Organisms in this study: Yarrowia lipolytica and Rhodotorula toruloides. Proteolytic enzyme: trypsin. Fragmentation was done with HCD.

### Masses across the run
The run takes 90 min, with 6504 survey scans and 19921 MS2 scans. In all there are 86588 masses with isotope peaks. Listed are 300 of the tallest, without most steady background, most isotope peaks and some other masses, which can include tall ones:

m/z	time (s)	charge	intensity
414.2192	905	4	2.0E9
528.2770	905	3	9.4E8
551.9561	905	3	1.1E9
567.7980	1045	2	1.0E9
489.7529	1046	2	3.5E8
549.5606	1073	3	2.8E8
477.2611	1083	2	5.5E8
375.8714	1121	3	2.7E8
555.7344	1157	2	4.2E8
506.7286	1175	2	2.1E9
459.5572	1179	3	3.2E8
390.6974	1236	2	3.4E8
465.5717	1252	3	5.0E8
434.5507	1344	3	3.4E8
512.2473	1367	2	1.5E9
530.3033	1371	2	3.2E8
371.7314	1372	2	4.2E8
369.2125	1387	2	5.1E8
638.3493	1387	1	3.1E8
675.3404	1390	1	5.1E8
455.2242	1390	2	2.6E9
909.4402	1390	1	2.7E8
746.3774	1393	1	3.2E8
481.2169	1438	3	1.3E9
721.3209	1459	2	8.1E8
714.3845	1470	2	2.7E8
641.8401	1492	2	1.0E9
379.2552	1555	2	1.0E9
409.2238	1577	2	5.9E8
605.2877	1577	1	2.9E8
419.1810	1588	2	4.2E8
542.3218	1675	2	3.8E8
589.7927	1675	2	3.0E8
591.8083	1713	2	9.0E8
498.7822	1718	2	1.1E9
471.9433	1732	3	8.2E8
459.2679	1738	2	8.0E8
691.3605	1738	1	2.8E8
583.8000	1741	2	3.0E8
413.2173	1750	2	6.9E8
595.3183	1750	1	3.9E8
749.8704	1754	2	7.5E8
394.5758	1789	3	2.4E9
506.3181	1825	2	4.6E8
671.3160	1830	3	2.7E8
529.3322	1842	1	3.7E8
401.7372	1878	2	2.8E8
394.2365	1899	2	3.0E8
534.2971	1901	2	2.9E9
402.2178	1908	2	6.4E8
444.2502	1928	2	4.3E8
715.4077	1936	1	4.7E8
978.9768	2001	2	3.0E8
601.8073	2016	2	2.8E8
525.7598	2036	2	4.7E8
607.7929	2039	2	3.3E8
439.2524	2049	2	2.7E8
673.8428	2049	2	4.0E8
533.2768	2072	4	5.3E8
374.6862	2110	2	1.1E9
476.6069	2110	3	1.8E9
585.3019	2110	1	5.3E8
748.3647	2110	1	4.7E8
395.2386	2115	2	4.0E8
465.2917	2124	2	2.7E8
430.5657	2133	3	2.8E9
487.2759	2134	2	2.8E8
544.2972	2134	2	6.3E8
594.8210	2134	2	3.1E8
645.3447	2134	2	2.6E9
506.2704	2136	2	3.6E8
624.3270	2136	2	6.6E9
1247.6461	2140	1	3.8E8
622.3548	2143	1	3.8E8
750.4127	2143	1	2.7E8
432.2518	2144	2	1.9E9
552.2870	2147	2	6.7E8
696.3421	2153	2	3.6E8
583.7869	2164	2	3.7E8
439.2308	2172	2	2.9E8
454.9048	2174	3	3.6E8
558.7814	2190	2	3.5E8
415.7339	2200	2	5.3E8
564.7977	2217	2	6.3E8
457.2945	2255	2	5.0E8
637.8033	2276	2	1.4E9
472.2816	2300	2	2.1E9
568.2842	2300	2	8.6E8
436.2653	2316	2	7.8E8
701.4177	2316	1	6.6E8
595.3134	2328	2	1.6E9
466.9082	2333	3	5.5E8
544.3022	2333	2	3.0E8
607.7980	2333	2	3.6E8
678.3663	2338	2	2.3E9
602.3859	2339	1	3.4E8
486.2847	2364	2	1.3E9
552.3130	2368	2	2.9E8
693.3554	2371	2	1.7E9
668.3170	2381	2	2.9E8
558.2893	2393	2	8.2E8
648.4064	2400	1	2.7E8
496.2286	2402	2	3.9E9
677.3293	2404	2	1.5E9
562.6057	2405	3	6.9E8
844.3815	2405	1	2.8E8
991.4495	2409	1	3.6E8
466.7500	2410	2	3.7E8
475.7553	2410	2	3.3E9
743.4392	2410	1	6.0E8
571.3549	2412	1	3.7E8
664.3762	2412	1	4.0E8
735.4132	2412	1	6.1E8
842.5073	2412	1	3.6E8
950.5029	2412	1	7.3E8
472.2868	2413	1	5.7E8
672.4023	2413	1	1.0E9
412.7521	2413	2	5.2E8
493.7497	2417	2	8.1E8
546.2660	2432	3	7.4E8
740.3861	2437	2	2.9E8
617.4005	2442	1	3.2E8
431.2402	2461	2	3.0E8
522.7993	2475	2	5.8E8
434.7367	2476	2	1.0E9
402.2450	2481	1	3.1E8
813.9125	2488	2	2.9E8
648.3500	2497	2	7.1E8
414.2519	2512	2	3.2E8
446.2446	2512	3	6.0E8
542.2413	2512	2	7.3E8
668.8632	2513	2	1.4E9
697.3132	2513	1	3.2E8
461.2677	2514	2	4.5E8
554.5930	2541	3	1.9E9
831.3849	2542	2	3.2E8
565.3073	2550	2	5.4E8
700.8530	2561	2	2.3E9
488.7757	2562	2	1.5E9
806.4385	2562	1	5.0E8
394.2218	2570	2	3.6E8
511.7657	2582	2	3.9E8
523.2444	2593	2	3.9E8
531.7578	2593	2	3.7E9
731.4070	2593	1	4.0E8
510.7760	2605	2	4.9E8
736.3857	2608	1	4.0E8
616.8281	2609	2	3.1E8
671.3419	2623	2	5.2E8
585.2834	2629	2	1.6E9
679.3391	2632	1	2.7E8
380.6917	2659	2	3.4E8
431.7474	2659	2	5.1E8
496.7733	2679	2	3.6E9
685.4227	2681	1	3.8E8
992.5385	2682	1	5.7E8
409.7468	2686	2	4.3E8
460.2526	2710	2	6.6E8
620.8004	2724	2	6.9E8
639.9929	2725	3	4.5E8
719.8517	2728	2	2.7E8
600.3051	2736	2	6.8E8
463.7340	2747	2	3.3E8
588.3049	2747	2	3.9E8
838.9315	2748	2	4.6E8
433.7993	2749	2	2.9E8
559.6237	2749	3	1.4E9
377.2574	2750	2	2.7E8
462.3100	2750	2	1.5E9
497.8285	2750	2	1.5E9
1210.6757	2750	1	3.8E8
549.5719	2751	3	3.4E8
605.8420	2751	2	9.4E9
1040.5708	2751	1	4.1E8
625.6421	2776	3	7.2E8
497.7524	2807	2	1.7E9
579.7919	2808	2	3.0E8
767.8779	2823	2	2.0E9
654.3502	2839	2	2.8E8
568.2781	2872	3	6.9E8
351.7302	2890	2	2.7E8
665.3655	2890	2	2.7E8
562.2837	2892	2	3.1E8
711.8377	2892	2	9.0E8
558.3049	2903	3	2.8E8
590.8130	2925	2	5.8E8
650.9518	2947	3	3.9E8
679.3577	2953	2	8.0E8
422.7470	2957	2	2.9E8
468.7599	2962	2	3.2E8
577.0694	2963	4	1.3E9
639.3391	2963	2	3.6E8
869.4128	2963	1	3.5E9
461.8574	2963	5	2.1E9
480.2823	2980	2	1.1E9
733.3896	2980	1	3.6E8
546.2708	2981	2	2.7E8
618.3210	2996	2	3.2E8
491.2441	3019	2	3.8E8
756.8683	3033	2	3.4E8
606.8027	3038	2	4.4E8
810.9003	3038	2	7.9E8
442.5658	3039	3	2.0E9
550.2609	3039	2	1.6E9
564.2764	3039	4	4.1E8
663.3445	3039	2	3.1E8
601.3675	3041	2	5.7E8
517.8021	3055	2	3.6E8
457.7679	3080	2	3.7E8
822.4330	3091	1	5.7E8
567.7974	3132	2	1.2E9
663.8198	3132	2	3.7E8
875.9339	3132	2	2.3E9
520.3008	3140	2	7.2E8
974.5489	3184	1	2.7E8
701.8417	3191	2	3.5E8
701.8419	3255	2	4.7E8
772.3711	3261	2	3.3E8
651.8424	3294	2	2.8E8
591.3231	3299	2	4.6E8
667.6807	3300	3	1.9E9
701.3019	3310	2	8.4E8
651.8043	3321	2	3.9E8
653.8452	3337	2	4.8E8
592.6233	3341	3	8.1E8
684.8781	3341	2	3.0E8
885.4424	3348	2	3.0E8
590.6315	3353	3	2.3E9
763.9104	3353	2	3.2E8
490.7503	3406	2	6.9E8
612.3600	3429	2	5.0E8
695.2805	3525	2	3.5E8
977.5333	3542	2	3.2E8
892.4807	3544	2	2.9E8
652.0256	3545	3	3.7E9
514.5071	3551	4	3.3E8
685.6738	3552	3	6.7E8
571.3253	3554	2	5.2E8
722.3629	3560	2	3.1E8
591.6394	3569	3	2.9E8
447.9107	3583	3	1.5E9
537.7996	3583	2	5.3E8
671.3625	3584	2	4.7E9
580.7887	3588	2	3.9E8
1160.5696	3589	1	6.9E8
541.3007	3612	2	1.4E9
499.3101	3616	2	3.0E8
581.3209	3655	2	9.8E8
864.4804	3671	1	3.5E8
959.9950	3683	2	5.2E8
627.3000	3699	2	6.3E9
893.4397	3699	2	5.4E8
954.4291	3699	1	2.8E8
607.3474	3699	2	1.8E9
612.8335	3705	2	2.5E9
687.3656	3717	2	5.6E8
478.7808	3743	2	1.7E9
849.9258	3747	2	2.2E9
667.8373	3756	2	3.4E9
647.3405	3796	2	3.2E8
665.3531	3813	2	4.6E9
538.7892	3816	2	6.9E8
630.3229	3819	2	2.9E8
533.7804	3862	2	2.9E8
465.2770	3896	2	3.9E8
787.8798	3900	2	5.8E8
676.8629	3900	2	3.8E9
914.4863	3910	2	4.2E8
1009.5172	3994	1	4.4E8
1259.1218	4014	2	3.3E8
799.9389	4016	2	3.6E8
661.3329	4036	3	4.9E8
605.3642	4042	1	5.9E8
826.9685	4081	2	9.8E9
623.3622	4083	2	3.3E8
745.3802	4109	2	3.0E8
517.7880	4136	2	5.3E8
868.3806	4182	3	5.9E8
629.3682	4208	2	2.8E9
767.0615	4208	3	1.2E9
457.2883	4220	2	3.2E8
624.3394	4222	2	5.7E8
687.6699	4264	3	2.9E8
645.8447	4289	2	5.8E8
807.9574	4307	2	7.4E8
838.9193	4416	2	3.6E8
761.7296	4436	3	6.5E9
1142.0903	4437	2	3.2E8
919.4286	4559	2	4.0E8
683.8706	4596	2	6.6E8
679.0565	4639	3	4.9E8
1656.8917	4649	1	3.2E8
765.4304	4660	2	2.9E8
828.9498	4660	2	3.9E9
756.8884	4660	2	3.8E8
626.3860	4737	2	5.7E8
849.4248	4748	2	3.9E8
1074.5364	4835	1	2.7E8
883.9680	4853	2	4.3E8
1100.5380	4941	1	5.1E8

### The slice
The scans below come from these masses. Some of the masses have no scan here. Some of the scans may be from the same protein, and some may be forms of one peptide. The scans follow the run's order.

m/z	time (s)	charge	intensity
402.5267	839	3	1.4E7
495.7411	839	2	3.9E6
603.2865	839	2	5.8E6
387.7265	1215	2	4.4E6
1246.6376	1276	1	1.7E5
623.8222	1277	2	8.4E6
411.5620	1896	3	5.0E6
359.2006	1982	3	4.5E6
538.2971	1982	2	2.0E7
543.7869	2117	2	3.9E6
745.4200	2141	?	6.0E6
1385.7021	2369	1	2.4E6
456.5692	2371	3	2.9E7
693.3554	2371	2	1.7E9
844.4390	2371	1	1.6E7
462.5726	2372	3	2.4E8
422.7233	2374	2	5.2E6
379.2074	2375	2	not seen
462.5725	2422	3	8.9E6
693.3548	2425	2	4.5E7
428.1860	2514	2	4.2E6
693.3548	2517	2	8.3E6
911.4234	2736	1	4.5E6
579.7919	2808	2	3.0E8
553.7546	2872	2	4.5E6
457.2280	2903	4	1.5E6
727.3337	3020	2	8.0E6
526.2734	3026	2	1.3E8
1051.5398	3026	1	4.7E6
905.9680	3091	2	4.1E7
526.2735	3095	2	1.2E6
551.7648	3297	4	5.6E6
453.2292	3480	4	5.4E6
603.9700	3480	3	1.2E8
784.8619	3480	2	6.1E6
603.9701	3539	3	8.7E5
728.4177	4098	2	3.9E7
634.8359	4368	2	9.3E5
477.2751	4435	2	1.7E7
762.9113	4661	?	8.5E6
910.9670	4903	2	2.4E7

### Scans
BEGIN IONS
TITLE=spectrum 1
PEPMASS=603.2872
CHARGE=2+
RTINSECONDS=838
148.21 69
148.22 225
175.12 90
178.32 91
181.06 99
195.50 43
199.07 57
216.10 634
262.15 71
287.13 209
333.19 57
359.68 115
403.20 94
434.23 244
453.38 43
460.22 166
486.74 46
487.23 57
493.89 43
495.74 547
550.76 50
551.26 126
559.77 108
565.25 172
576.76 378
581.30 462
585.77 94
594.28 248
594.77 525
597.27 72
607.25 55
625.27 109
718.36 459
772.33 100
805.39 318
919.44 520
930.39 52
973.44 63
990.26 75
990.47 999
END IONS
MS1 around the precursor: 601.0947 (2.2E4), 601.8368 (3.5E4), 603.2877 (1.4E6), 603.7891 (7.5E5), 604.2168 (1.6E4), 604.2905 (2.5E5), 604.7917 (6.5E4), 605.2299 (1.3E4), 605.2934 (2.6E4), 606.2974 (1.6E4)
Fragment ions: 175.12 y1 | 262.15 y2 | 333.19 y3 | 434.23 y4 | 581.30 y5 | 718.36 y6 | 359.68 y6 2+ | 805.39 y7 | 403.20 y7 2+ | 919.44 y8 | 460.22 y8 2+ | 990.47 y9 | 495.74 y9 2+ | 559.77 y10 2+ | 216.10 b2 | 287.13 b3 | 625.27 b6 | 772.33 b7 | 973.44 y9-NH3 | 486.74 y9-H2O 2+ | 487.23 y9-NH3 2+ | 550.76 y10-H2O 2+ | 551.26 y10-NH3 2+ | 199.07 b2-NH3 | 607.25 b6-H2O | 597.27 a6 | 594.28 parent-H2O 2+ | 594.77 parent-NH3 2+
Top hit: SQANSHFTASR
Match confidence: 0.99
Source protein: Serine/threonine-protein phosphatase (FGENESH: predicted gene_8.454, A0A0K3CIF2)

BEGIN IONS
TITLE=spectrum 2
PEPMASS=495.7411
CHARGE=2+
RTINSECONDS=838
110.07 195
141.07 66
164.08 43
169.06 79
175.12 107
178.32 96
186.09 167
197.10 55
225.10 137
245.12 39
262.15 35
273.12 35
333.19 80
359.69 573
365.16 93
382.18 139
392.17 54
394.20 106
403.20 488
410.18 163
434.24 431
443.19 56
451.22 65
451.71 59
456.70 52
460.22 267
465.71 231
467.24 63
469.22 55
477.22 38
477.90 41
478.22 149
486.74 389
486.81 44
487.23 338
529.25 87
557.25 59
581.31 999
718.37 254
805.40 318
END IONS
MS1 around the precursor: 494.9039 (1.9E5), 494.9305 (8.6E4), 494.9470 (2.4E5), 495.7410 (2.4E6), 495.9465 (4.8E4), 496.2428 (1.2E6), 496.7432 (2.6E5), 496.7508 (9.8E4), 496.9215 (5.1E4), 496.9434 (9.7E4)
Compared with scan 1, the neutral mass is about 215.09 Da lighter. The two peak together, so the shorter may have broken off the longer in the ion source. Shared peaks include that scan's y3, y4, y5, y6, y6 2+, y7, y7 2+ and y8 2+. Shifted by that mass: scan 1's b6 to 410.18 (b4 here), b7 to 557.25 (b5 here).
Fragment ions: 175.12 y1 | 262.15 y2 | 333.19 y3 | 434.24 y4 | 581.31 y5 | 718.37 y6 | 359.69 y6 2+ | 805.40 y7 | 403.20 y7 2+ | 460.22 y8 2+ | 186.09 b2 | 273.12 b3 | 410.18 b4 | 557.25 b5 | 394.20 y7-H2O 2+ | 451.22 y8-H2O 2+ | 451.71 y8-NH3 2+ | 169.06 b2-NH3 | 392.17 b4-H2O | 382.18 a4 | 529.25 a5 | 486.74 parent-H2O 2+ | 487.23 parent-NH3 2+ | 197.10 int(SH-CO) | 225.10 int(SH) | 110.07 immonium H
Top hit: ANSHFTASR
Match confidence: 0.99
Source protein: Serine/threonine-protein phosphatase (FGENESH: predicted gene_8.454, A0A0K3CIF2)

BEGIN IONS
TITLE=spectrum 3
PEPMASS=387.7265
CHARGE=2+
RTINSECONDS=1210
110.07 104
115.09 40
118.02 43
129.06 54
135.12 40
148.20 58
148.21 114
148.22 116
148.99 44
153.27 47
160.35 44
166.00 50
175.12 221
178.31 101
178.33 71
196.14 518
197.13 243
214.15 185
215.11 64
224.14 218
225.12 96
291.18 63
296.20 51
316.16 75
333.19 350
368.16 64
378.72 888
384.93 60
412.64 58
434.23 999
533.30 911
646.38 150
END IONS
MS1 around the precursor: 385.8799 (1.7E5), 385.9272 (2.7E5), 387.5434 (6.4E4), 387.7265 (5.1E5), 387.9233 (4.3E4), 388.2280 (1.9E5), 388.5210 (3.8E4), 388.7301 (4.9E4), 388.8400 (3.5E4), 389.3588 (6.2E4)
Fragment ions: 175.12 y1 | 333.19 y3 | 434.23 y4 | 533.30 y5 | 646.38 y6 | 215.11 y2-NH3 | 316.16 y3-NH3 | 224.14 b2-H2O | 225.12 b2-NH3 | 214.15 a2 | 378.72 parent-H2O 2+
Top hit: QLVTTGR
Match confidence: 0.60
Also possible: QIVTTGR, probability 0.35
Source protein: mitochondrial processing peptidase (FGENESH: predicted gene_11.13, A0A0K3CR23)

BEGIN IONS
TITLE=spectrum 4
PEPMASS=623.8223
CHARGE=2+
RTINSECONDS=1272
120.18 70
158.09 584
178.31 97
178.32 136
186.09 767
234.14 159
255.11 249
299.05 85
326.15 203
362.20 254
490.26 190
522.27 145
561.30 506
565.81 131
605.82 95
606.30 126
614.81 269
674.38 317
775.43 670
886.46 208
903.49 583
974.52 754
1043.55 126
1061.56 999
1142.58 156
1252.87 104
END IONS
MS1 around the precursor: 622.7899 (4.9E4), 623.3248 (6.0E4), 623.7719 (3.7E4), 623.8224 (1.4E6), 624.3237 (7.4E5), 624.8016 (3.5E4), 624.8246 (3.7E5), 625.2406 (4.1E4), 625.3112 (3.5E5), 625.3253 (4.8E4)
Fragment ions: 234.14 y2 | 362.20 y4 | 490.26 y5 | 561.30 y6 | 674.38 y7 | 775.43 y8 | 903.49 y9 | 974.52 y10 | 1061.56 y11 | 186.09 b2 | 886.46 y9-NH3 | 1043.55 y11-H2O | 522.27 y11-H2O 2+ | 255.11 b3-H2O | 326.15 b4-H2O | 158.09 a2 | 614.81 parent-H2O 2+
Top hit: NASAQTIAQGASK
Match confidence: 0.99
Source protein: Proteophosphoglycan ppg4 (FGENESH: predicted gene_6.144, A0A0K3CJM3)

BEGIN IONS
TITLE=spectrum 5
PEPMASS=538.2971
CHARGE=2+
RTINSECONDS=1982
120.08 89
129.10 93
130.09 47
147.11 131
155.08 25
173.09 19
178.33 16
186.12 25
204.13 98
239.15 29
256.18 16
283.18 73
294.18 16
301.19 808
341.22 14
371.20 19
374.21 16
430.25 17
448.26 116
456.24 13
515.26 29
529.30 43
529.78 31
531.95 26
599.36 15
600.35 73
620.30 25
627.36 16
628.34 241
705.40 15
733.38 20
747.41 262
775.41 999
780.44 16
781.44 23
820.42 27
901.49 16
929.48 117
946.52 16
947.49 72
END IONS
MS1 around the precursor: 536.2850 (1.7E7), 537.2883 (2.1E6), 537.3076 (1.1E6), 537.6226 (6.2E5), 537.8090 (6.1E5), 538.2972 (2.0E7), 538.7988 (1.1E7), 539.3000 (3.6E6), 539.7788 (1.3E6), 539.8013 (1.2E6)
Fragment ions: 147.11 y1 | 204.13 y2 | 301.19 y3 | 448.26 y4 | 705.40 y7 | 820.42 y8 | 256.18 b2 | 371.20 b3 | 515.26 b5 | 628.34 b6 | 775.41 b7 | 929.48 b9 | 129.10 y1-H2O | 130.09 y1-NH3 | 186.12 y2-H2O | 283.18 y3-H2O | 430.25 y4-H2O | 239.15 b2-NH3 | 456.24 b9-H2O 2+ | 600.35 a6 | 747.41 a7 | 901.49 a9 | 529.30 parent-H2O 2+ | 529.78 parent-NH3 2+ | 155.08 int(PG) | 120.08 immonium F
Top hit: VRDSGIFPGK
Match confidence: 0.99
Source protein: sphingolipid C(9)-methyltransferase (FGENESH: predicted gene_12.116, A0A0K3CNN6)

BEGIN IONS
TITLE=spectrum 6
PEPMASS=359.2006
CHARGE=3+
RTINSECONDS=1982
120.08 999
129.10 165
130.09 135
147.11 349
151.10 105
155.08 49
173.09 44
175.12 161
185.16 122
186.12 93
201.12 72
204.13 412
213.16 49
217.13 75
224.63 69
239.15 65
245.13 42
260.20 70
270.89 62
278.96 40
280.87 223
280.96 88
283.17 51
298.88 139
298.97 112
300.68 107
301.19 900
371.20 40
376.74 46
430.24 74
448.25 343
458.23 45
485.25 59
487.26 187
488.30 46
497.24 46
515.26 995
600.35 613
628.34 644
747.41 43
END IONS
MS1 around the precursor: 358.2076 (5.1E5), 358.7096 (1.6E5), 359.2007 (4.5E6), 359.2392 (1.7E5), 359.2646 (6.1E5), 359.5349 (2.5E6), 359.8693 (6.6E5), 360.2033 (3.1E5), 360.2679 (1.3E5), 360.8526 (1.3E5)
The same neutral mass as scan 5, in a different charge state and at about the same time. Shared peaks include that scan's b3, b5, b6, y1, y2, y3 and y4.
Fragment ions: 147.11 y1 | 204.13 y2 | 301.19 y3 | 151.10 y3 2+ | 448.25 y4 | 224.63 y4 2+ | 371.20 b3 | 458.23 b4 | 515.26 b5 | 628.34 b6 | 129.10 y1-H2O | 130.09 y1-NH3 | 186.12 y2-H2O | 283.17 y3-H2O | 430.24 y4-H2O | 239.15 b2-NH3 | 120.08 b2-NH3 2+ | 497.24 b5-H2O | 487.26 a5 | 600.35 a6 | 155.08 int(PG) | 217.13 int(FP-CO) | 245.13 int(FP)
Top hit: VRDSGIFPGK
Match confidence: 0.99
Source protein: sphingolipid C(9)-methyltransferase (FGENESH: predicted gene_12.116, A0A0K3CNN6)

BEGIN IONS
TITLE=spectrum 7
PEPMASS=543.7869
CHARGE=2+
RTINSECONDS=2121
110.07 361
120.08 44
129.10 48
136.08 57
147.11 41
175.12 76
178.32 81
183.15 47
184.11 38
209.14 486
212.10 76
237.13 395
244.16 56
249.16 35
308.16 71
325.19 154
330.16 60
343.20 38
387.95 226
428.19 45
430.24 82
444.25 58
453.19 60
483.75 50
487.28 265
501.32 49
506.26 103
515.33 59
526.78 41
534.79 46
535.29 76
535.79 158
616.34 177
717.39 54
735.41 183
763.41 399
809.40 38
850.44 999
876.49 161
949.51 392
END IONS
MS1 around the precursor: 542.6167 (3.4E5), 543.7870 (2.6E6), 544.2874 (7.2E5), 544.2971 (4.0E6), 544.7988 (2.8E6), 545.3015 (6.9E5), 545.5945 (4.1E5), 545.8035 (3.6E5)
Fragment ions: 175.12 y1 | 501.32 y4 | 735.41 y6 | 850.44 y7 | 949.51 y8 | 237.13 b2 | 209.14 a2 | 534.79 parent-H2O 2+ | 110.07 immonium H | 120.08 immonium F
Top hit: HVDSFVQVR
Match confidence: 0.99
Source protein: SacI homology domain-domain containing protein (FGENESH: predicted gene_7.346, A0A0K3CHX6)

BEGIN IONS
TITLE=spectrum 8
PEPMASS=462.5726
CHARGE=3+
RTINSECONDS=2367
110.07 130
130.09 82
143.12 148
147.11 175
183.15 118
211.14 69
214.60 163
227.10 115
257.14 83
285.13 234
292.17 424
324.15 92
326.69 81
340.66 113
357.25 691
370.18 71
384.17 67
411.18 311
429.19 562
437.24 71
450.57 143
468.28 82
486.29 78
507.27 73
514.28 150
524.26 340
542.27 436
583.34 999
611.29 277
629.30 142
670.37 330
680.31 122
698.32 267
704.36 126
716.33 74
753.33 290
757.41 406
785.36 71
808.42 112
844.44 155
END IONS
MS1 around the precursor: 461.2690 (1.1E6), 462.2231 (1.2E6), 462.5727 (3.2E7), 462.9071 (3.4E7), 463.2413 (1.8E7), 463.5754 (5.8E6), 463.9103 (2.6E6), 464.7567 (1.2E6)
Fragment ions: 147.11 y1 | 357.25 y3 | 486.29 y4 | 583.34 y5 | 292.17 y5 2+ | 670.37 y6 | 757.41 y7 | 844.44 y8 | 285.13 b2 | 429.19 b4 | 542.27 b5 | 629.30 b6 | 716.33 b7 | 130.09 y1-NH3 | 468.28 y4-H2O | 326.69 y6-H2O 2+ | 411.18 b4-H2O | 524.26 b5-H2O | 611.29 b6-H2O | 698.32 b7-H2O | 785.36 b8-H2O | 257.14 a2 | 514.28 a5 | 183.15 int(PI-CO) | 211.14 int(PI) | 227.10 int(PE) | 437.24 int(PEPI) | 110.07 immonium H
Top hit: HFGSLSSSPEPIK
Match confidence: 0.99
Source protein: mitochondrial processing peptidase (FGENESH: predicted gene_11.13, A0A0K3CR23)

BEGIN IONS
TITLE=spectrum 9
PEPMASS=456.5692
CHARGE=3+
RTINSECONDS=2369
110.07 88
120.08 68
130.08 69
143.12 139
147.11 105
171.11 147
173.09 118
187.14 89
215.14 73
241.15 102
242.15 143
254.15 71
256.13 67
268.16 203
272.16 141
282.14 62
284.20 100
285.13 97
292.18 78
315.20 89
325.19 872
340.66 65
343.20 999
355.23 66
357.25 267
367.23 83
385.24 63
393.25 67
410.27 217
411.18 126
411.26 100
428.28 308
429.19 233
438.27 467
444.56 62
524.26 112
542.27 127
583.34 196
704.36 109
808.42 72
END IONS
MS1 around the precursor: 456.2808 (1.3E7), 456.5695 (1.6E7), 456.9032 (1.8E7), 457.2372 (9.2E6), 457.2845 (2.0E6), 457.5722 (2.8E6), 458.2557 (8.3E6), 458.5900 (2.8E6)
Fragment ions: 147.11 y1 | 357.25 y3 | 583.34 y5 | 292.18 y5 2+ | 285.13 b2 | 429.19 b4 | 542.27 b5 | 130.08 y1-NH3 | 808.42 y8-H2O | 411.18 b4-H2O | 524.26 b5-H2O | 340.66 b7-H2O 2+ | 110.07 immonium H | 120.08 immonium F
Top hit: HFGSLS[-18.0106]SSPEPIK
Match confidence: 0.30
Also possible: HFGSLSS[-18.0106]SPEPIK, probability 0.30; HFGSLSSS[-18.0106]PEPIK, probability 0.30
Source protein: mitochondrial processing peptidase (FGENESH: predicted gene_11.13, A0A0K3CR23)

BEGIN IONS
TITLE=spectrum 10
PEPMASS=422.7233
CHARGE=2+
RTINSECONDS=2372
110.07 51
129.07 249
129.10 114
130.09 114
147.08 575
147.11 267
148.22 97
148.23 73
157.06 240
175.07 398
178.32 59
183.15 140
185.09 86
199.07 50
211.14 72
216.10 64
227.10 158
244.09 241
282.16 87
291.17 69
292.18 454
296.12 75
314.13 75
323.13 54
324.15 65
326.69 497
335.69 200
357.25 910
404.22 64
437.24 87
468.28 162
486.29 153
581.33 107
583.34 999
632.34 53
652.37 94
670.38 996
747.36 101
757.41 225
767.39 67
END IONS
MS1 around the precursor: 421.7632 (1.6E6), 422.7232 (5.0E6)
Compared with scan 8, this peptide measures about 541.26 Da lighter. The two peak together, so the shorter may have broken off the longer in the ion source. The peaks in common include that scan's y1, y3, y4, y5, y5 2+, y6 and y7. Shifted by that mass: that scan's b7 to 175.07 (b2 here).
Fragment ions: 147.11 y1 | 357.25 y3 | 486.29 y4 | 583.34 y5 | 292.18 y5 2+ | 670.38 y6 | 335.69 y6 2+ | 757.41 y7 | 175.07 b2 | 129.10 y1-H2O | 130.09 y1-NH3 | 468.28 y4-H2O | 652.37 y6-H2O | 326.69 y6-H2O 2+ | 157.06 b2-H2O | 244.09 b3-H2O | 147.08 a2 | 183.15 int(PI-CO) | 185.09 int(SP) | 211.14 int(PI) | 227.10 int(PE) | 296.12 int(SPE-H2O) | 314.13 int(SPE) | 324.15 int(PEP) | 437.24 int(PEPI)
Top hit: SSSPEPIK
Match confidence: 0.99
Source protein: mitochondrial processing peptidase (FGENESH: predicted gene_11.13, A0A0K3CR23)

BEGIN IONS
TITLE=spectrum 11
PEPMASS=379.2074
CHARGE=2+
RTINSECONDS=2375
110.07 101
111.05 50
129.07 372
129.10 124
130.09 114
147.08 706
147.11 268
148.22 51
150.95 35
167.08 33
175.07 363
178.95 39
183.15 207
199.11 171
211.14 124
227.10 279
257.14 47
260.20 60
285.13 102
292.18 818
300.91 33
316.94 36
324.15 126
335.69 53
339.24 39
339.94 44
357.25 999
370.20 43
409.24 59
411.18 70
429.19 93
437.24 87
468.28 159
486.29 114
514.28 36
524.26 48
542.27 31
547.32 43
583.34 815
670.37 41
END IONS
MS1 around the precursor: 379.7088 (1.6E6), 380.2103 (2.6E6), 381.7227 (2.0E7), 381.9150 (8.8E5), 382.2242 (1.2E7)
Against scan 10, this peptide measures about 87.03 Da lighter. Recurring here: scan 10's b2, y1, y3, y4, y5, y5 2+, y6 and y6 2+.
Fragment ions: 147.11 y1 | 260.20 y2 | 357.25 y3 | 486.29 y4 | 583.34 y5 | 292.18 y5 2+ | 670.37 y6 | 335.69 y6 2+ | 175.07 b2 | 129.10 y1-H2O | 130.09 y1-NH3 | 339.24 y3-H2O | 468.28 y4-H2O | 147.08 a2 | 370.20 parent-H2O 2+ | 183.15 int(PI-CO) | 199.11 int(PE-CO) | 211.14 int(PI) | 227.10 int(PE) | 324.15 int(PEP) | 437.24 int(PEPI)
Top hit: SSPEPIK
Match confidence: 0.99
Source protein: mitochondrial processing peptidase (FGENESH: predicted gene_11.13, A0A0K3CR23)

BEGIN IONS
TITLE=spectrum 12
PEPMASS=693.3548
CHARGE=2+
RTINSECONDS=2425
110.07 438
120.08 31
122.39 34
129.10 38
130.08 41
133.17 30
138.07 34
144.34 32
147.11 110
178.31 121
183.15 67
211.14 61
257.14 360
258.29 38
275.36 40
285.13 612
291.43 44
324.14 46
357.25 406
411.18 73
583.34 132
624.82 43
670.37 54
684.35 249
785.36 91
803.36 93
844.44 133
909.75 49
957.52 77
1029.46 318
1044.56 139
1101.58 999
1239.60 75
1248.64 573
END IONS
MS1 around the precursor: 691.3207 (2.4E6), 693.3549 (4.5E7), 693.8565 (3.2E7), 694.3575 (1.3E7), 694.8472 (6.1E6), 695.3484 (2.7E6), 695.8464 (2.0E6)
Same neutral mass as scan 8, in a different charge state. Shared peaks include scan 8's b2, y1, y3, y5, y6 and y8.
Fragment ions: 147.11 y1 | 357.25 y3 | 583.34 y5 | 670.37 y6 | 844.44 y8 | 957.52 y9 | 1044.56 y10 | 1101.58 y11 | 1248.64 y12 | 624.82 y12 2+ | 285.13 b2 | 803.36 b8 | 1029.46 b10 | 1239.60 b12 | 129.10 y1-H2O | 130.08 y1-NH3 | 324.14 b3-H2O | 411.18 b4-H2O | 785.36 b8-H2O | 257.14 a2 | 684.35 parent-H2O 2+ | 183.15 int(PI-CO) | 211.14 int(PI) | 110.07 immonium H | 120.08 immonium F
Top hit: HFGSLSSSPEPIK
Match confidence: 0.99
Source protein: mitochondrial processing peptidase (FGENESH: predicted gene_11.13, A0A0K3CR23)

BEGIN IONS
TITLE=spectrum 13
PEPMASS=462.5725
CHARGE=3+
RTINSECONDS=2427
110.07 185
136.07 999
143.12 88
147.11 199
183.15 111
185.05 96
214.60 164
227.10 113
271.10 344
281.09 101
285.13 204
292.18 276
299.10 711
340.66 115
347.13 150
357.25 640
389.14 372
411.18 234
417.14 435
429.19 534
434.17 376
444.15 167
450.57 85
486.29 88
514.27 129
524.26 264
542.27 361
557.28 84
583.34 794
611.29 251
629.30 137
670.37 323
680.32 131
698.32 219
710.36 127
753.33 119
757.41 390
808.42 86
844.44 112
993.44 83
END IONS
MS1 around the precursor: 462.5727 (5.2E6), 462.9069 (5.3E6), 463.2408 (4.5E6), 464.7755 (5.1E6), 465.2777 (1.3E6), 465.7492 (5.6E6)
The same precursor as scan 8. The peaks in common include scan 8's y1, y3, y4, y5, y5 2+, y6, y7 and y8.
Fragment ions: 147.11 y1 | 357.25 y3 | 486.29 y4 | 583.34 y5 | 292.18 y5 2+ | 670.37 y6 | 757.41 y7 | 844.44 y8 | 285.13 b2 | 429.19 b4 | 542.27 b5 | 629.30 b6 | 411.18 b4-H2O | 524.26 b5-H2O | 611.29 b6-H2O | 698.32 b7-H2O | 514.27 a5 | 227.10 int(PE) | 110.07 immonium H
Top hit: HFGSLSSSPEPIK
Match confidence: 0.99
Source protein: mitochondrial processing peptidase (FGENESH: predicted gene_11.13, A0A0K3CR23)

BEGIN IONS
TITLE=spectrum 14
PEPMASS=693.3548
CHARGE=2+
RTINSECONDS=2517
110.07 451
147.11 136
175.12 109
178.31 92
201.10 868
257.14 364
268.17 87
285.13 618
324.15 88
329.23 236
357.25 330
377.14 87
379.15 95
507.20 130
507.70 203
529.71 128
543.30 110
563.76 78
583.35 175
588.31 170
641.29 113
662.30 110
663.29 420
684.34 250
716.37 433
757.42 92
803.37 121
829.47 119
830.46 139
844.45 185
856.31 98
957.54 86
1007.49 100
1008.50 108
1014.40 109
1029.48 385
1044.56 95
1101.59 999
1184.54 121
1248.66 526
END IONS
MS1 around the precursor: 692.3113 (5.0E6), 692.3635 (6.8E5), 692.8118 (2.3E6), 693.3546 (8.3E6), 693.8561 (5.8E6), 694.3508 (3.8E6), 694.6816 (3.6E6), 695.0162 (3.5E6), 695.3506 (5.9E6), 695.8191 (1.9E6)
The same precursor as scan 12, but 2 min later. The peaks in common include scan 12's y1, y3, y5, y8, y9, y10, y11 and y12.
Fragment ions: 147.11 y1 | 357.25 y3 | 583.35 y5 | 757.42 y7 | 844.45 y8 | 957.54 y9 | 1044.56 y10 | 1101.59 y11 | 1248.66 y12 | 285.13 b2 | 803.37 b8 | 1029.48 b10 | 563.76 b11 2+ | 324.15 b3-H2O | 257.14 a2 | 684.34 parent-H2O 2+ | 110.07 immonium H
Top hit: HFGSLSSSPEPIK
Match confidence: 0.99
Source protein: mitochondrial processing peptidase (FGENESH: predicted gene_11.13, A0A0K3CR23)

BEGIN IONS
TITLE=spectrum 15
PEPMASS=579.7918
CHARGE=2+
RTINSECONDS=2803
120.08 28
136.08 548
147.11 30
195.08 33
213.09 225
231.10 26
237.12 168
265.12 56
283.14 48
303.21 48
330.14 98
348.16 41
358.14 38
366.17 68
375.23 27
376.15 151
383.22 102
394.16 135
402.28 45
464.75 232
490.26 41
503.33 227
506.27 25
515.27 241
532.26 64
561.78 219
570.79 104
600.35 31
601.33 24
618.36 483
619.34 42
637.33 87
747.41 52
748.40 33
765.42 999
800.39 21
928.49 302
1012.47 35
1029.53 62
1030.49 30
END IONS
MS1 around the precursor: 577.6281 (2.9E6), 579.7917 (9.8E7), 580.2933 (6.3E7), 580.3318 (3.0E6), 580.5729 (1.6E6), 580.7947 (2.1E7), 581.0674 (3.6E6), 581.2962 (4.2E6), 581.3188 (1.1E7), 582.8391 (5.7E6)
Fragment ions: 147.11 y1 | 303.21 y2 | 402.28 y3 | 503.33 y4 | 618.36 y5 | 765.42 y6 | 383.22 y6 2+ | 928.49 y7 | 464.75 y7 2+ | 1029.53 y8 | 515.27 y8 2+ | 231.10 b2 | 394.16 b3 | 1012.47 b8 | 600.35 y5-H2O | 601.33 y5-NH3 | 747.41 y6-H2O | 748.40 y6-NH3 | 506.27 y8-H2O 2+ | 213.09 b2-H2O | 376.15 b3-H2O | 366.17 a3 | 570.79 parent-H2O 2+ | 237.12 int(TY-CO) | 265.12 int(TY) | 120.08 immonium F | 136.08 immonium Y
Top hit: [+42.0106]-STYFDTVRK
Match confidence: 0.99
Source protein: Glycolipid transfer protein domain-containing protein (AAT19DRAFT_13578, A0A2T0ABY6)

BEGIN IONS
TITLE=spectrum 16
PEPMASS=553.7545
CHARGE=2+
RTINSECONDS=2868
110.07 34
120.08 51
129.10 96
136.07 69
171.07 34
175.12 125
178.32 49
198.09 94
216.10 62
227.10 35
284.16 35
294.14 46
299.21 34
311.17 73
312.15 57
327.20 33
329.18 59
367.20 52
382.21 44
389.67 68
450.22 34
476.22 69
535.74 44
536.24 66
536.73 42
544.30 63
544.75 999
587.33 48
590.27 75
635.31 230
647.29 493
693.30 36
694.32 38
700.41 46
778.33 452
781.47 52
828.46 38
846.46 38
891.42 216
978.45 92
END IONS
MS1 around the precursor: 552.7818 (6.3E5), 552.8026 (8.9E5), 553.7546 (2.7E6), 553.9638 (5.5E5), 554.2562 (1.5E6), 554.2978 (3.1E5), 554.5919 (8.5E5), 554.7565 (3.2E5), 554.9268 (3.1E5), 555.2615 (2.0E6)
Fragment ions: 175.12 y1 | 476.22 y3 | 590.27 y4 | 647.29 y5 | 778.33 y6 | 389.67 y6 2+ | 891.42 y7 | 978.45 y8 | 216.10 b2 | 329.18 b3 | 198.09 b2-H2O | 311.17 b3-H2O | 312.15 b3-NH3 | 544.75 parent-H2O 2+
Top hit: QSIMGNWDR
Match confidence: 0.99
Source protein: mitochondrial processing peptidase (FGENESH: predicted gene_11.13, A0A0K3CR23)

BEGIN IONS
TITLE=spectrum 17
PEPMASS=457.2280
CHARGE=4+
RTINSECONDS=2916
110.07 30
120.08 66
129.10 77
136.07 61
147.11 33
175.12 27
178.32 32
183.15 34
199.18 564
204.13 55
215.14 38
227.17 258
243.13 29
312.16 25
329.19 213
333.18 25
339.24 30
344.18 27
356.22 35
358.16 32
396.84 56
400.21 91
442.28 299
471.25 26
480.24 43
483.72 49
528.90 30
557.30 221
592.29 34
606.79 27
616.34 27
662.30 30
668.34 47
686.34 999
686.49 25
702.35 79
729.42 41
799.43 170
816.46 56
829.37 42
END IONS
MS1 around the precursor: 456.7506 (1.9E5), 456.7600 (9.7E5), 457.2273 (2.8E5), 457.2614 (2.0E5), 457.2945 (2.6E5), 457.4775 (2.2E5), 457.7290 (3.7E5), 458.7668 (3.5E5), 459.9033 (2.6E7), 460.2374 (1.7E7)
Fragment ions: 147.11 y1 | 204.13 y2 | 333.18 y3 | 480.24 y4 | 829.37 y7 | 483.72 y8 2+ | 606.79 y10 2+ | 528.90 y13 3+ | 339.24 b3 | 592.29 b10 2+ | 129.10 y1-H2O | 662.30 y11-NH3 2+ | 110.07 immonium H | 120.08 immonium F | 136.07 immonium Y
Top hit: KIPM[+15.9949]QVFHDAYFEGK
Match confidence: 0.90
Source protein: sphingolipid C(9)-methyltransferase (FGENESH: predicted gene_12.116, A0A0K3CNN6)

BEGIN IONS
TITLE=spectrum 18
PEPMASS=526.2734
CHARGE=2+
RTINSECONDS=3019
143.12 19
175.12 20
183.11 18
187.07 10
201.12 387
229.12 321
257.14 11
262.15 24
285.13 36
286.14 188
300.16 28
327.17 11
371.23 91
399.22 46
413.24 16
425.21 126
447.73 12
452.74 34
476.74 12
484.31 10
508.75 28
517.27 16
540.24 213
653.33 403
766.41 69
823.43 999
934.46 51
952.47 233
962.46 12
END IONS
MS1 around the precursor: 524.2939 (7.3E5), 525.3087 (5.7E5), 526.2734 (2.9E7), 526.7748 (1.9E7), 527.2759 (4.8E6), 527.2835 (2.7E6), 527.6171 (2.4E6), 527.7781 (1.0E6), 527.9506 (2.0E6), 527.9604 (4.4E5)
Fragment ions: 175.12 y1 | 262.15 y2 | 425.21 y3 | 540.24 y4 | 653.33 y5 | 327.17 y5 2+ | 766.41 y6 | 823.43 y7 | 952.47 y8 | 476.74 y8 2+ | 229.12 b2 | 286.14 b3 | 399.22 b4 | 934.46 y8-H2O | 201.12 a2 | 371.23 a4 | 517.27 parent-H2O 2+ | 187.07 int(EG) | 300.16 int(EGL) | 413.24 int(EGLL)
Top hit: VEGLLDYSR
Match confidence: 0.99
Source protein: mitochondrial processing peptidase (FGENESH: predicted gene_11.13, A0A0K3CR23)

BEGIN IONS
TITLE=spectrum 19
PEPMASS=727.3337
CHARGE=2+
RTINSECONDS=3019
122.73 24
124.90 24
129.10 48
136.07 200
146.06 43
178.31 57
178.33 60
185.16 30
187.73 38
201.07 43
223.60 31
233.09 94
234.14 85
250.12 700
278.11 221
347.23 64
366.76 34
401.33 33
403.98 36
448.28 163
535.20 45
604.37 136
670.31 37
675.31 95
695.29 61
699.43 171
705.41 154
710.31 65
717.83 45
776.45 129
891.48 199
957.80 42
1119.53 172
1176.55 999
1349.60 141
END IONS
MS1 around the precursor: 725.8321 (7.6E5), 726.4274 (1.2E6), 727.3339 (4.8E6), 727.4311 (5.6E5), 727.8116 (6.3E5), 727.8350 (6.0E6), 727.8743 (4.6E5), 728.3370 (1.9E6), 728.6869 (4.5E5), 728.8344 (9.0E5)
Fragment ions: 234.14 y2 | 347.23 y3 | 448.28 y4 | 604.37 y6 | 705.41 y7 | 776.45 y8 | 891.48 y9 | 1119.53 y10 | 1176.55 y11 | 670.31 y12 2+ | 278.11 b2 | 129.10 y1-H2O | 250.12 a2 | 136.07 immonium Y
Top hit: NYGC[+125.0477]DATGVTLSK
Match confidence: 0.99
Source protein: sphingolipid C(9)-methyltransferase (FGENESH: predicted gene_12.116, A0A0K3CNN6)

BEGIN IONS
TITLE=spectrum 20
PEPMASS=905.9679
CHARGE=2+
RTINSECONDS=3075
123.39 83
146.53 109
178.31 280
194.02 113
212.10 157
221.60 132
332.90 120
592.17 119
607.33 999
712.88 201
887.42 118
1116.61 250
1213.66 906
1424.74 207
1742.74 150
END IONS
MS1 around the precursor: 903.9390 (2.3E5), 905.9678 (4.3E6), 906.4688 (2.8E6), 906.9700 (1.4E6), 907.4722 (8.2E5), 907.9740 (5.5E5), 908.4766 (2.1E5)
Fragment ions: 1116.61 y10 | 1213.66 y11 | 607.33 y11 2+ | 712.88 y13 2+ | 212.10 int(PN)
Top hit: IDASPNPPNPTLYQGVK
Match confidence: 0.60
Source protein: Serine/threonine-protein phosphatase (FGENESH: predicted gene_8.454, A0A0K3CIF2), if the peptide is right

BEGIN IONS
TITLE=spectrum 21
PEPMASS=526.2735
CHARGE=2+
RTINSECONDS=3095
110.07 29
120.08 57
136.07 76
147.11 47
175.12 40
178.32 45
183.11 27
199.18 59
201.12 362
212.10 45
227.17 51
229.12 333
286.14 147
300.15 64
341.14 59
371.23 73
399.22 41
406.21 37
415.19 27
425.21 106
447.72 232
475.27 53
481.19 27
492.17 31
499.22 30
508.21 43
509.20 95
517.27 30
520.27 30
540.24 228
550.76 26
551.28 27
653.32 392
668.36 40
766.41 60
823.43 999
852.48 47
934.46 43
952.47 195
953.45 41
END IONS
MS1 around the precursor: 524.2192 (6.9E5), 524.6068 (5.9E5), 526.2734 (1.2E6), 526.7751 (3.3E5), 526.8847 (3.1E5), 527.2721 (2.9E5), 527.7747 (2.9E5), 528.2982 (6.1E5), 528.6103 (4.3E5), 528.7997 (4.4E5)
Same precursor as scan 18. The peaks in common include scan 18's b4, y1, y3, y4, y5, y6, y7 and y8.
Fragment ions: 175.12 y1 | 425.21 y3 | 540.24 y4 | 653.32 y5 | 766.41 y6 | 823.43 y7 | 952.47 y8 | 229.12 b2 | 286.14 b3 | 399.22 b4 | 934.46 y8-H2O | 201.12 a2 | 371.23 a4 | 517.27 parent-H2O 2+ | 199.18 int(LL-CO) | 227.17 int(LL) | 300.15 int(EGL) | 136.07 immonium Y
Top hit: VEGLLDYSR
Match confidence: 0.99
Source protein: mitochondrial processing peptidase (FGENESH: predicted gene_11.13, A0A0K3CR23)

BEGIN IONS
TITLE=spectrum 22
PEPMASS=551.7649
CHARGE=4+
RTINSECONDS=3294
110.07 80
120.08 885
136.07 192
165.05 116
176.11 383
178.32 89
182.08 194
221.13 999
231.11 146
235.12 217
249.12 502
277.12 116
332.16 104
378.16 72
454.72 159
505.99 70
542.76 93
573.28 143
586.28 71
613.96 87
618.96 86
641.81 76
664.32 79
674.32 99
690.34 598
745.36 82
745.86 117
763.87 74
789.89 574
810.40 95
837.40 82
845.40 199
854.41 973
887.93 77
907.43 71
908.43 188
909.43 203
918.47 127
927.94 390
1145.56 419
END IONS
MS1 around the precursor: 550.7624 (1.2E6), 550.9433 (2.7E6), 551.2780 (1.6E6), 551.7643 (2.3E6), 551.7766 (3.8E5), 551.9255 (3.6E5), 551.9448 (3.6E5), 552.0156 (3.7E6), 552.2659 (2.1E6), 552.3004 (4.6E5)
Fragment ions: 182.08 y1 | 810.40 y6 | 1145.56 y9 | 573.28 y9 2+ | 641.81 y10 2+ | 690.34 y11 2+ | 789.89 y13 2+ | 854.41 y14 2+ | 927.94 y15 2+ | 618.96 y15 3+ | 249.12 b2 | 845.40 y14-H2O 2+ | 231.11 b2-H2O | 332.16 b3-H2O | 745.36 b13-H2O 2+ | 745.86 b13-NH3 2+ | 221.13 a2 | 235.12 int(PH) | 277.12 int(FE) | 378.16 int(TFE) | 110.07 immonium H | 120.08 immonium F | 136.07 immonium Y
Top hit: FTTFEAQPHPTHIRPMMY
Match confidence: 0.99
Source protein: Serine/threonine-protein phosphatase (FGENESH: predicted gene_8.454, A0A0K3CIF2)

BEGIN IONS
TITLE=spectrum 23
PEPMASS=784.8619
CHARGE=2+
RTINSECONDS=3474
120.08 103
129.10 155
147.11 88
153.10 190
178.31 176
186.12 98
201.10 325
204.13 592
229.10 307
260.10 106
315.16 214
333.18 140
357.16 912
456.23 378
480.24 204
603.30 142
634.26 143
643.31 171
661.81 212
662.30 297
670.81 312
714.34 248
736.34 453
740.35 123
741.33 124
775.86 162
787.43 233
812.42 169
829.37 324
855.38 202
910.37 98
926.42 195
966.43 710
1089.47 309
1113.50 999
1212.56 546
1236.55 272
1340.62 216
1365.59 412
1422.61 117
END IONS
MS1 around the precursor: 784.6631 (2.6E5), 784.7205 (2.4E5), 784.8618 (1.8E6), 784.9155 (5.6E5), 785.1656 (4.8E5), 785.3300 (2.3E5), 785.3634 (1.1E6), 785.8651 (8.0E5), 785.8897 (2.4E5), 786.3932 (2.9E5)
Against scan 17, the neutral mass is about 257.17 Da lighter. The peaks in common include that scan's y1, y2, y3, y4 and y7.
Fragment ions: 147.11 y1 | 204.13 y2 | 333.18 y3 | 480.24 y4 | 643.31 y5 | 714.34 y6 | 829.37 y7 | 966.43 y8 | 1113.50 y9 | 1212.56 y10 | 1340.62 y11 | 670.81 y11 2+ | 736.34 y12 2+ | 229.10 b2 | 357.16 b3 | 456.23 b4 | 603.30 b5 | 740.35 b6 | 855.38 b7 | 926.42 b8 | 1089.47 b9 | 1236.55 b10 | 1365.59 b11 | 1422.61 b12 | 129.10 y1-H2O | 186.12 y2-H2O | 315.16 y3-H2O | 661.81 y11-H2O 2+ | 662.30 y11-NH3 2+ | 201.10 a2 | 775.86 parent-H2O 2+ | 260.10 int(MQ) | 120.08 immonium F
Top hit: PMQVFHDAYFEGK
Match confidence: 0.99
Source protein: sphingolipid C(9)-methyltransferase (FGENESH: predicted gene_12.116, A0A0K3CNN6)

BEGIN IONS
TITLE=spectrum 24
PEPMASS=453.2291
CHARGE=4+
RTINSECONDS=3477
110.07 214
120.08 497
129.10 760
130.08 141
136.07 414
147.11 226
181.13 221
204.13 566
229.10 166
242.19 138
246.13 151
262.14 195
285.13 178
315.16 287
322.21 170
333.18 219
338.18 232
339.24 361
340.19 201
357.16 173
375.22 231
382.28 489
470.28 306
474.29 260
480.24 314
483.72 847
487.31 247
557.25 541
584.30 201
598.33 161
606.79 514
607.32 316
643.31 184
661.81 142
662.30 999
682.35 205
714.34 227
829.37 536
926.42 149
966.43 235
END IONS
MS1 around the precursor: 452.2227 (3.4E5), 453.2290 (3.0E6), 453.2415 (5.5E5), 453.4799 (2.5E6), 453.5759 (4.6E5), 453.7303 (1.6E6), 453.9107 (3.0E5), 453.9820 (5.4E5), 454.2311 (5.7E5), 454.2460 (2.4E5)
Relative to scan 17, the neutral mass is about 16.00 Da lighter. The peaks in common include scan 17's b3, y1, y2, y3, y4, y7, y8 2+ and y10 2+. Moved by the same mass, divided by the ion's charge: scan 17's b10 2+ to 584.30.
Fragment ions: 147.11 y1 | 204.13 y2 | 333.18 y3 | 480.24 y4 | 643.31 y5 | 714.34 y6 | 829.37 y7 | 966.43 y8 | 483.72 y8 2+ | 557.25 y9 2+ | 606.79 y10 2+ | 242.19 b2 | 339.24 b3 | 470.28 b4 | 598.33 b5 | 584.30 b10 2+ | 129.10 y1-H2O | 130.08 y1-NH3 | 315.16 y3-H2O | 661.81 y11-H2O 2+ | 662.30 y11-NH3 2+ | 322.21 b3-NH3 | 229.10 int(PM) | 285.13 int(FH) | 357.16 int(PMQ) | 110.07 immonium H | 120.08 immonium F | 136.07 immonium Y
Top hit: KIPMQVFHDAYFEGK
Match confidence: 0.99
Source protein: sphingolipid C(9)-methyltransferase (FGENESH: predicted gene_12.116, A0A0K3CNN6)

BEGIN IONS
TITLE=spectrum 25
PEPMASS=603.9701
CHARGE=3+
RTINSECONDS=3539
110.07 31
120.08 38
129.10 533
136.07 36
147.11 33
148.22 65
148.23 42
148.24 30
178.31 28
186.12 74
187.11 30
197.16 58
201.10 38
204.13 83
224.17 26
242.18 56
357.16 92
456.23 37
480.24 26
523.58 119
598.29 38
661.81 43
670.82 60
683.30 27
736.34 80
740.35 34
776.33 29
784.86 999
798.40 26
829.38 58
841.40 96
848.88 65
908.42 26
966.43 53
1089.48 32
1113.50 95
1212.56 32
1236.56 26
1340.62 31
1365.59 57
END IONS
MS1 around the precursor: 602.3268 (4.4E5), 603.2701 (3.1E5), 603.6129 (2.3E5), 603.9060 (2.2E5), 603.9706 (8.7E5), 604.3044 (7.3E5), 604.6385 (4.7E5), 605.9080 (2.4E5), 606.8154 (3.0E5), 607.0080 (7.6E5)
The same neutral mass as scan 24, at another charge. Recurring here: scan 24's b2, y1, y2, y4, y7 and y8.
Fragment ions: 147.11 y1 | 204.13 y2 | 480.24 y4 | 829.38 y7 | 966.43 y8 | 1113.50 y9 | 1212.56 y10 | 1340.62 y11 | 670.82 y11 2+ | 736.34 y12 2+ | 784.86 y13 2+ | 523.58 y13 3+ | 841.40 y14 2+ | 242.18 b2 | 129.10 y1-H2O | 186.12 y2-H2O | 187.11 y2-NH3 | 661.81 y11-H2O 2+ | 224.17 b2-H2O | 598.29 parent-NH3 3+ | 357.16 int(PMQ) | 456.23 int(PMQV) | 740.35 int(PMQVFH) | 110.07 immonium H | 120.08 immonium F | 136.07 immonium Y
Top hit: KIPMQVFHDAYFEGK
Match confidence: 0.99
Source protein: sphingolipid C(9)-methyltransferase (FGENESH: predicted gene_12.116, A0A0K3CNN6)

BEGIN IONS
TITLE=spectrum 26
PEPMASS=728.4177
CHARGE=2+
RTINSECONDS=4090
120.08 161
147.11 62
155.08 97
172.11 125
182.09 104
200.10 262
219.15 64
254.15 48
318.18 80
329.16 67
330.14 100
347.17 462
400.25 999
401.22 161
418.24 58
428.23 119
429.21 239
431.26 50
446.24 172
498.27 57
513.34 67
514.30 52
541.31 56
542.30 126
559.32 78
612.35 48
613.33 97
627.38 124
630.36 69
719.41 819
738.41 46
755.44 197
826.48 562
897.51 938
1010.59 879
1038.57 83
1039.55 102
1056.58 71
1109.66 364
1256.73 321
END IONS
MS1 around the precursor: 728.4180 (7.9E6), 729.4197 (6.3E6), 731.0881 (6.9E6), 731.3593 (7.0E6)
Fragment ions: 147.11 y1 | 400.25 y4 | 513.34 y5 | 627.38 y6 | 755.44 y7 | 826.48 y8 | 897.51 y9 | 1010.59 y10 | 1109.66 y11 | 1256.73 y12 | 200.10 b2 | 347.17 b3 | 446.24 b4 | 559.32 b5 | 630.36 b6 | 1056.58 b10 | 738.41 y7-NH3 | 182.09 b2-H2O | 329.16 b3-H2O | 330.14 b3-NH3 | 428.23 b4-H2O | 429.21 b4-NH3 | 541.31 b5-H2O | 542.30 b5-NH3 | 612.35 b6-H2O | 613.33 b6-NH3 | 1038.57 b10-H2O | 1039.55 b10-NH3 | 172.11 a2 | 418.24 a4 | 719.41 parent-H2O 2+ | 155.08 int(PG) | 254.15 int(PGV) | 318.18 int(AFV) | 431.26 int(AFVL) | 120.08 immonium F
Top hit: QAFVLAAQNIPGVK
Match confidence: 0.99
Source protein: Large ribosomal subunit protein uL4m (RHTO0S_14e00364g, A0A061BCW8)

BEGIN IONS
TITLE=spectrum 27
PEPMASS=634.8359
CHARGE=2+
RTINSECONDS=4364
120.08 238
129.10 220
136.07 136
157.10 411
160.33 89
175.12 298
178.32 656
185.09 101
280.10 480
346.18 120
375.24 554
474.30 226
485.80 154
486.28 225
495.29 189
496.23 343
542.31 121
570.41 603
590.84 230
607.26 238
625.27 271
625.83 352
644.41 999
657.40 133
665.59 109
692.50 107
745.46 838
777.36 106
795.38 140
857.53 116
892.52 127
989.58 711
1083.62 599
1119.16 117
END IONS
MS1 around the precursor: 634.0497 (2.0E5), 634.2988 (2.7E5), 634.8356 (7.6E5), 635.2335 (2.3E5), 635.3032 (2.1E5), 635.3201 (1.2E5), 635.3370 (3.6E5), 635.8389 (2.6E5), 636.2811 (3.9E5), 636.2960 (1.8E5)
Fragment ions: 175.12 y1 | 375.24 y3 | 474.30 y4 | 644.41 y6 | 745.46 y7 | 892.52 y8 | 989.58 y9 | 495.29 y9 2+ | 280.10 b2 | 625.27 b5 | 795.38 b7 | 607.26 b5-H2O | 777.36 b7-H2O | 625.83 parent-H2O 2+ | 346.18 int(PFT) | 120.08 immonium F
Top hit: KC[+47.9847]PFTGLVSIR
Match confidence: 0.85
Source protein: Small ribosomal subunit protein uS17 (AAT19DRAFT_13898, A0A2T0AA83)

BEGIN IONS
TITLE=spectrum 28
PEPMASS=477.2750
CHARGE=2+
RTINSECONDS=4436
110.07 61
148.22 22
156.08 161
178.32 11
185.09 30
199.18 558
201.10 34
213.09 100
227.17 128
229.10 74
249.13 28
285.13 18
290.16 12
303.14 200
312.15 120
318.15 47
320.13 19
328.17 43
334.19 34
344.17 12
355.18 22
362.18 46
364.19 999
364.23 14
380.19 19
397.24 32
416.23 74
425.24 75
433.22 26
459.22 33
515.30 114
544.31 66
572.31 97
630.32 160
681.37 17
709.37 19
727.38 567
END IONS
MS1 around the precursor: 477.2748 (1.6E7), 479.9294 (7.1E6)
Fragment ions: 156.08 y1 | 303.14 y2 | 416.23 y3 | 515.30 y4 | 630.32 y5 | 727.38 y6 | 364.19 y6 2+ | 227.17 b2 | 285.13 y2-H2O | 709.37 y6-H2O | 355.18 y6-H2O 2+ | 199.18 a2 | 185.09 int(PD-CO) | 213.09 int(PD) | 312.15 int(PDV) | 425.24 int(IPDV) | 572.31 int(PDVIF) | 110.07 immonium H
Top hit: LIPDVIFH
Match confidence: 0.70
Also possible: LIPDVLFH, probability 0.30
Source protein: sphingolipid C(9)-methyltransferase (FGENESH: predicted gene_12.116, A0A0K3CNN6)

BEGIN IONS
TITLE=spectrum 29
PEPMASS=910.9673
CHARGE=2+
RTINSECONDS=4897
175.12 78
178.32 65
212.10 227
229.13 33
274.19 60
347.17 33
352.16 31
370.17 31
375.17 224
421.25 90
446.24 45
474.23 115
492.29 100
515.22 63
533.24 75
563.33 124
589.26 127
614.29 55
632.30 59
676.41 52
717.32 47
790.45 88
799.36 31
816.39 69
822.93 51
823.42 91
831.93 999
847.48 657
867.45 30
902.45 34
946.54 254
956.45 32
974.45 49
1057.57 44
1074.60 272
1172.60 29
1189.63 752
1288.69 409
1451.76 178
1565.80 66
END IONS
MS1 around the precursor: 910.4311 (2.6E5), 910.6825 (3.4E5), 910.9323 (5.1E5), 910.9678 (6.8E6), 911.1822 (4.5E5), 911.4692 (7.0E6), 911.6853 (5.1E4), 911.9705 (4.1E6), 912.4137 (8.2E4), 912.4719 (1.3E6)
Fragment ions: 175.12 y1 | 274.19 y2 | 421.25 y3 | 492.29 y4 | 563.33 y5 | 676.41 y6 | 790.45 y7 | 847.48 y8 | 946.54 y9 | 1074.60 y10 | 1189.63 y11 | 1288.69 y12 | 1451.76 y13 | 1565.80 y14 | 831.93 y15 2+ | 867.45 y16 2+ | 370.17 b4 | 533.24 b5 | 632.30 b6 | 974.45 b9 | 1057.57 y10-NH3 | 1172.60 y11-NH3 | 822.93 y15-H2O 2+ | 823.42 y15-NH3 2+ | 352.16 b4-H2O | 515.22 b5-H2O | 614.29 b6-H2O | 956.45 b9-H2O | 902.45 parent-NH3 2+ | 212.10 int(PN) | 375.17 int(PNY) | 474.23 int(PNYV) | 589.26 int(PNYVD) | 717.32 int(PNYVDQ)
Top hit: SAPNYVDQVGNLAAFVR
Match confidence: 0.99
Source protein: Serine/threonine-protein phosphatase (FGENESH: predicted gene_8.454, A0A0K3CIF2)

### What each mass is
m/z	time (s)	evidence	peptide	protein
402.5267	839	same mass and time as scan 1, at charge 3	SQANSHFTASR	Serine/threonine-protein phosphatase (A0A0K3CIF2)
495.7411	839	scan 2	ANSHFTASR	Serine/threonine-protein phosphatase (A0A0K3CIF2)
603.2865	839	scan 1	SQANSHFTASR	Serine/threonine-protein phosphatase (A0A0K3CIF2)
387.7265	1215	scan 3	QLVTTGR (I or L uncertain)	mitochondrial processing peptidase (A0A0K3CR23)
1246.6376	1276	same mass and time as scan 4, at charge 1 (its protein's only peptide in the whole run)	NASAQTIAQGASK	Proteophosphoglycan ppg4 (A0A0K3CJM3) (rests on one peptide)
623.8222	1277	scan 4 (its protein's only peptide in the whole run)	NASAQTIAQGASK	Proteophosphoglycan ppg4 (A0A0K3CJM3) (rests on one peptide)
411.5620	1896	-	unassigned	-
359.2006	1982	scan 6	VRDSGIFPGK	sphingolipid C(9)-methyltransferase (A0A0K3CNN6)
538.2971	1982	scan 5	VRDSGIFPGK	sphingolipid C(9)-methyltransferase (A0A0K3CNN6)
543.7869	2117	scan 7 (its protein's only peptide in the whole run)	HVDSFVQVR	SacI homology domain-domain containing protein (A0A0K3CHX6) (rests on one peptide)
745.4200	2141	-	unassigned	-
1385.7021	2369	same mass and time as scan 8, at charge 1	HFGSLSSSPEPIK	mitochondrial processing peptidase (A0A0K3CR23)
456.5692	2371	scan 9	HFGSLS[-18.0106]SSPEPIK (site uncertain)	mitochondrial processing peptidase (A0A0K3CR23)
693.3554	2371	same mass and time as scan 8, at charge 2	HFGSLSSSPEPIK	mitochondrial processing peptidase (A0A0K3CR23)
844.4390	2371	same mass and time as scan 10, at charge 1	SSSPEPIK	mitochondrial processing peptidase (A0A0K3CR23)
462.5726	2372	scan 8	HFGSLSSSPEPIK	mitochondrial processing peptidase (A0A0K3CR23)
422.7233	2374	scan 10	SSSPEPIK	mitochondrial processing peptidase (A0A0K3CR23)
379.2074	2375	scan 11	SSPEPIK	mitochondrial processing peptidase (A0A0K3CR23)
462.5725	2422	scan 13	HFGSLSSSPEPIK	mitochondrial processing peptidase (A0A0K3CR23)
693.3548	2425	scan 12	HFGSLSSSPEPIK	mitochondrial processing peptidase (A0A0K3CR23)
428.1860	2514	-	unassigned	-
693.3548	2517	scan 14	HFGSLSSSPEPIK	mitochondrial processing peptidase (A0A0K3CR23)
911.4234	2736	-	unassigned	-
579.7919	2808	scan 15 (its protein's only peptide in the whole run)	[+42.0106]-STYFDTVRK	Glycolipid transfer protein domain-containing protein (A0A2T0ABY6) (rests on one peptide)
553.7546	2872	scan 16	QSIMGNWDR	mitochondrial processing peptidase (A0A0K3CR23)
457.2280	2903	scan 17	KIPM[+15.9949]QVFHDAYFEGK	sphingolipid C(9)-methyltransferase (A0A0K3CNN6)
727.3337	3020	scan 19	NYGC[+125.0477]DATGVTLSK	sphingolipid C(9)-methyltransferase (A0A0K3CNN6)
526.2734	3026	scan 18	VEGLLDYSR	mitochondrial processing peptidase (A0A0K3CR23)
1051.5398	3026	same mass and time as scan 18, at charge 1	VEGLLDYSR	mitochondrial processing peptidase (A0A0K3CR23)
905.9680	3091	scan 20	IDASPNPPNPTLYQGVK (uncertain)	Serine/threonine-protein phosphatase (A0A0K3CIF2), if the peptide is right
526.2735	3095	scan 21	VEGLLDYSR	mitochondrial processing peptidase (A0A0K3CR23)
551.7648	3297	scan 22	FTTFEAQPHPTHIRPMMY	Serine/threonine-protein phosphatase (A0A0K3CIF2)
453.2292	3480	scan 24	KIPMQVFHDAYFEGK	sphingolipid C(9)-methyltransferase (A0A0K3CNN6)
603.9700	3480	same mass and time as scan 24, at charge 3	KIPMQVFHDAYFEGK	sphingolipid C(9)-methyltransferase (A0A0K3CNN6)
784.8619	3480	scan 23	PMQVFHDAYFEGK	sphingolipid C(9)-methyltransferase (A0A0K3CNN6)
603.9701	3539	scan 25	KIPMQVFHDAYFEGK	sphingolipid C(9)-methyltransferase (A0A0K3CNN6)
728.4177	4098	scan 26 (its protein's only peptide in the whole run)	QAFVLAAQNIPGVK	Large ribosomal subunit protein uL4m (A0A061BCW8) (rests on one peptide)
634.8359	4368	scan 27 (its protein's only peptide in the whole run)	KC[+47.9847]PFTGLVSIR	Small ribosomal subunit protein uS17 (A0A2T0AA83) (rests on one peptide)
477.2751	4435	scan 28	LIPDVIFH (I or L uncertain)	sphingolipid C(9)-methyltransferase (A0A0K3CNN6)
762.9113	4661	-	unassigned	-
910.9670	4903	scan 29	SAPNYVDQVGNLAAFVR	Serine/threonine-protein phosphatase (A0A0K3CIF2)

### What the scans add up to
- Scans 1, 2, 22 and 29: 4 peptides of Serine/threonine-protein phosphatase (FGENESH: predicted gene_8.454, A0A0K3CIF2). These scans cover residues 78-88, 520-536 and 545-562 of its 571 residues. Scan 20 may belong here too.
- Scans 3, 8, 9, 10, 11, 12, 13, 14, 16, 18 and 21: 6 peptides of mitochondrial processing peptidase (FGENESH: predicted gene_11.13, A0A0K3CR23). These scans cover residues 232-244, 294-302, 403-409 and 449-457 of its 467 residues.
- Scans 5, 6, 17, 19, 23, 24, 25 and 28: 5 peptides of sphingolipid C(9)-methyltransferase (FGENESH: predicted gene_12.116, A0A0K3CNN6). These scans cover residues 88-97, 119-133, 167-174 and 258-270 of its 484 residues.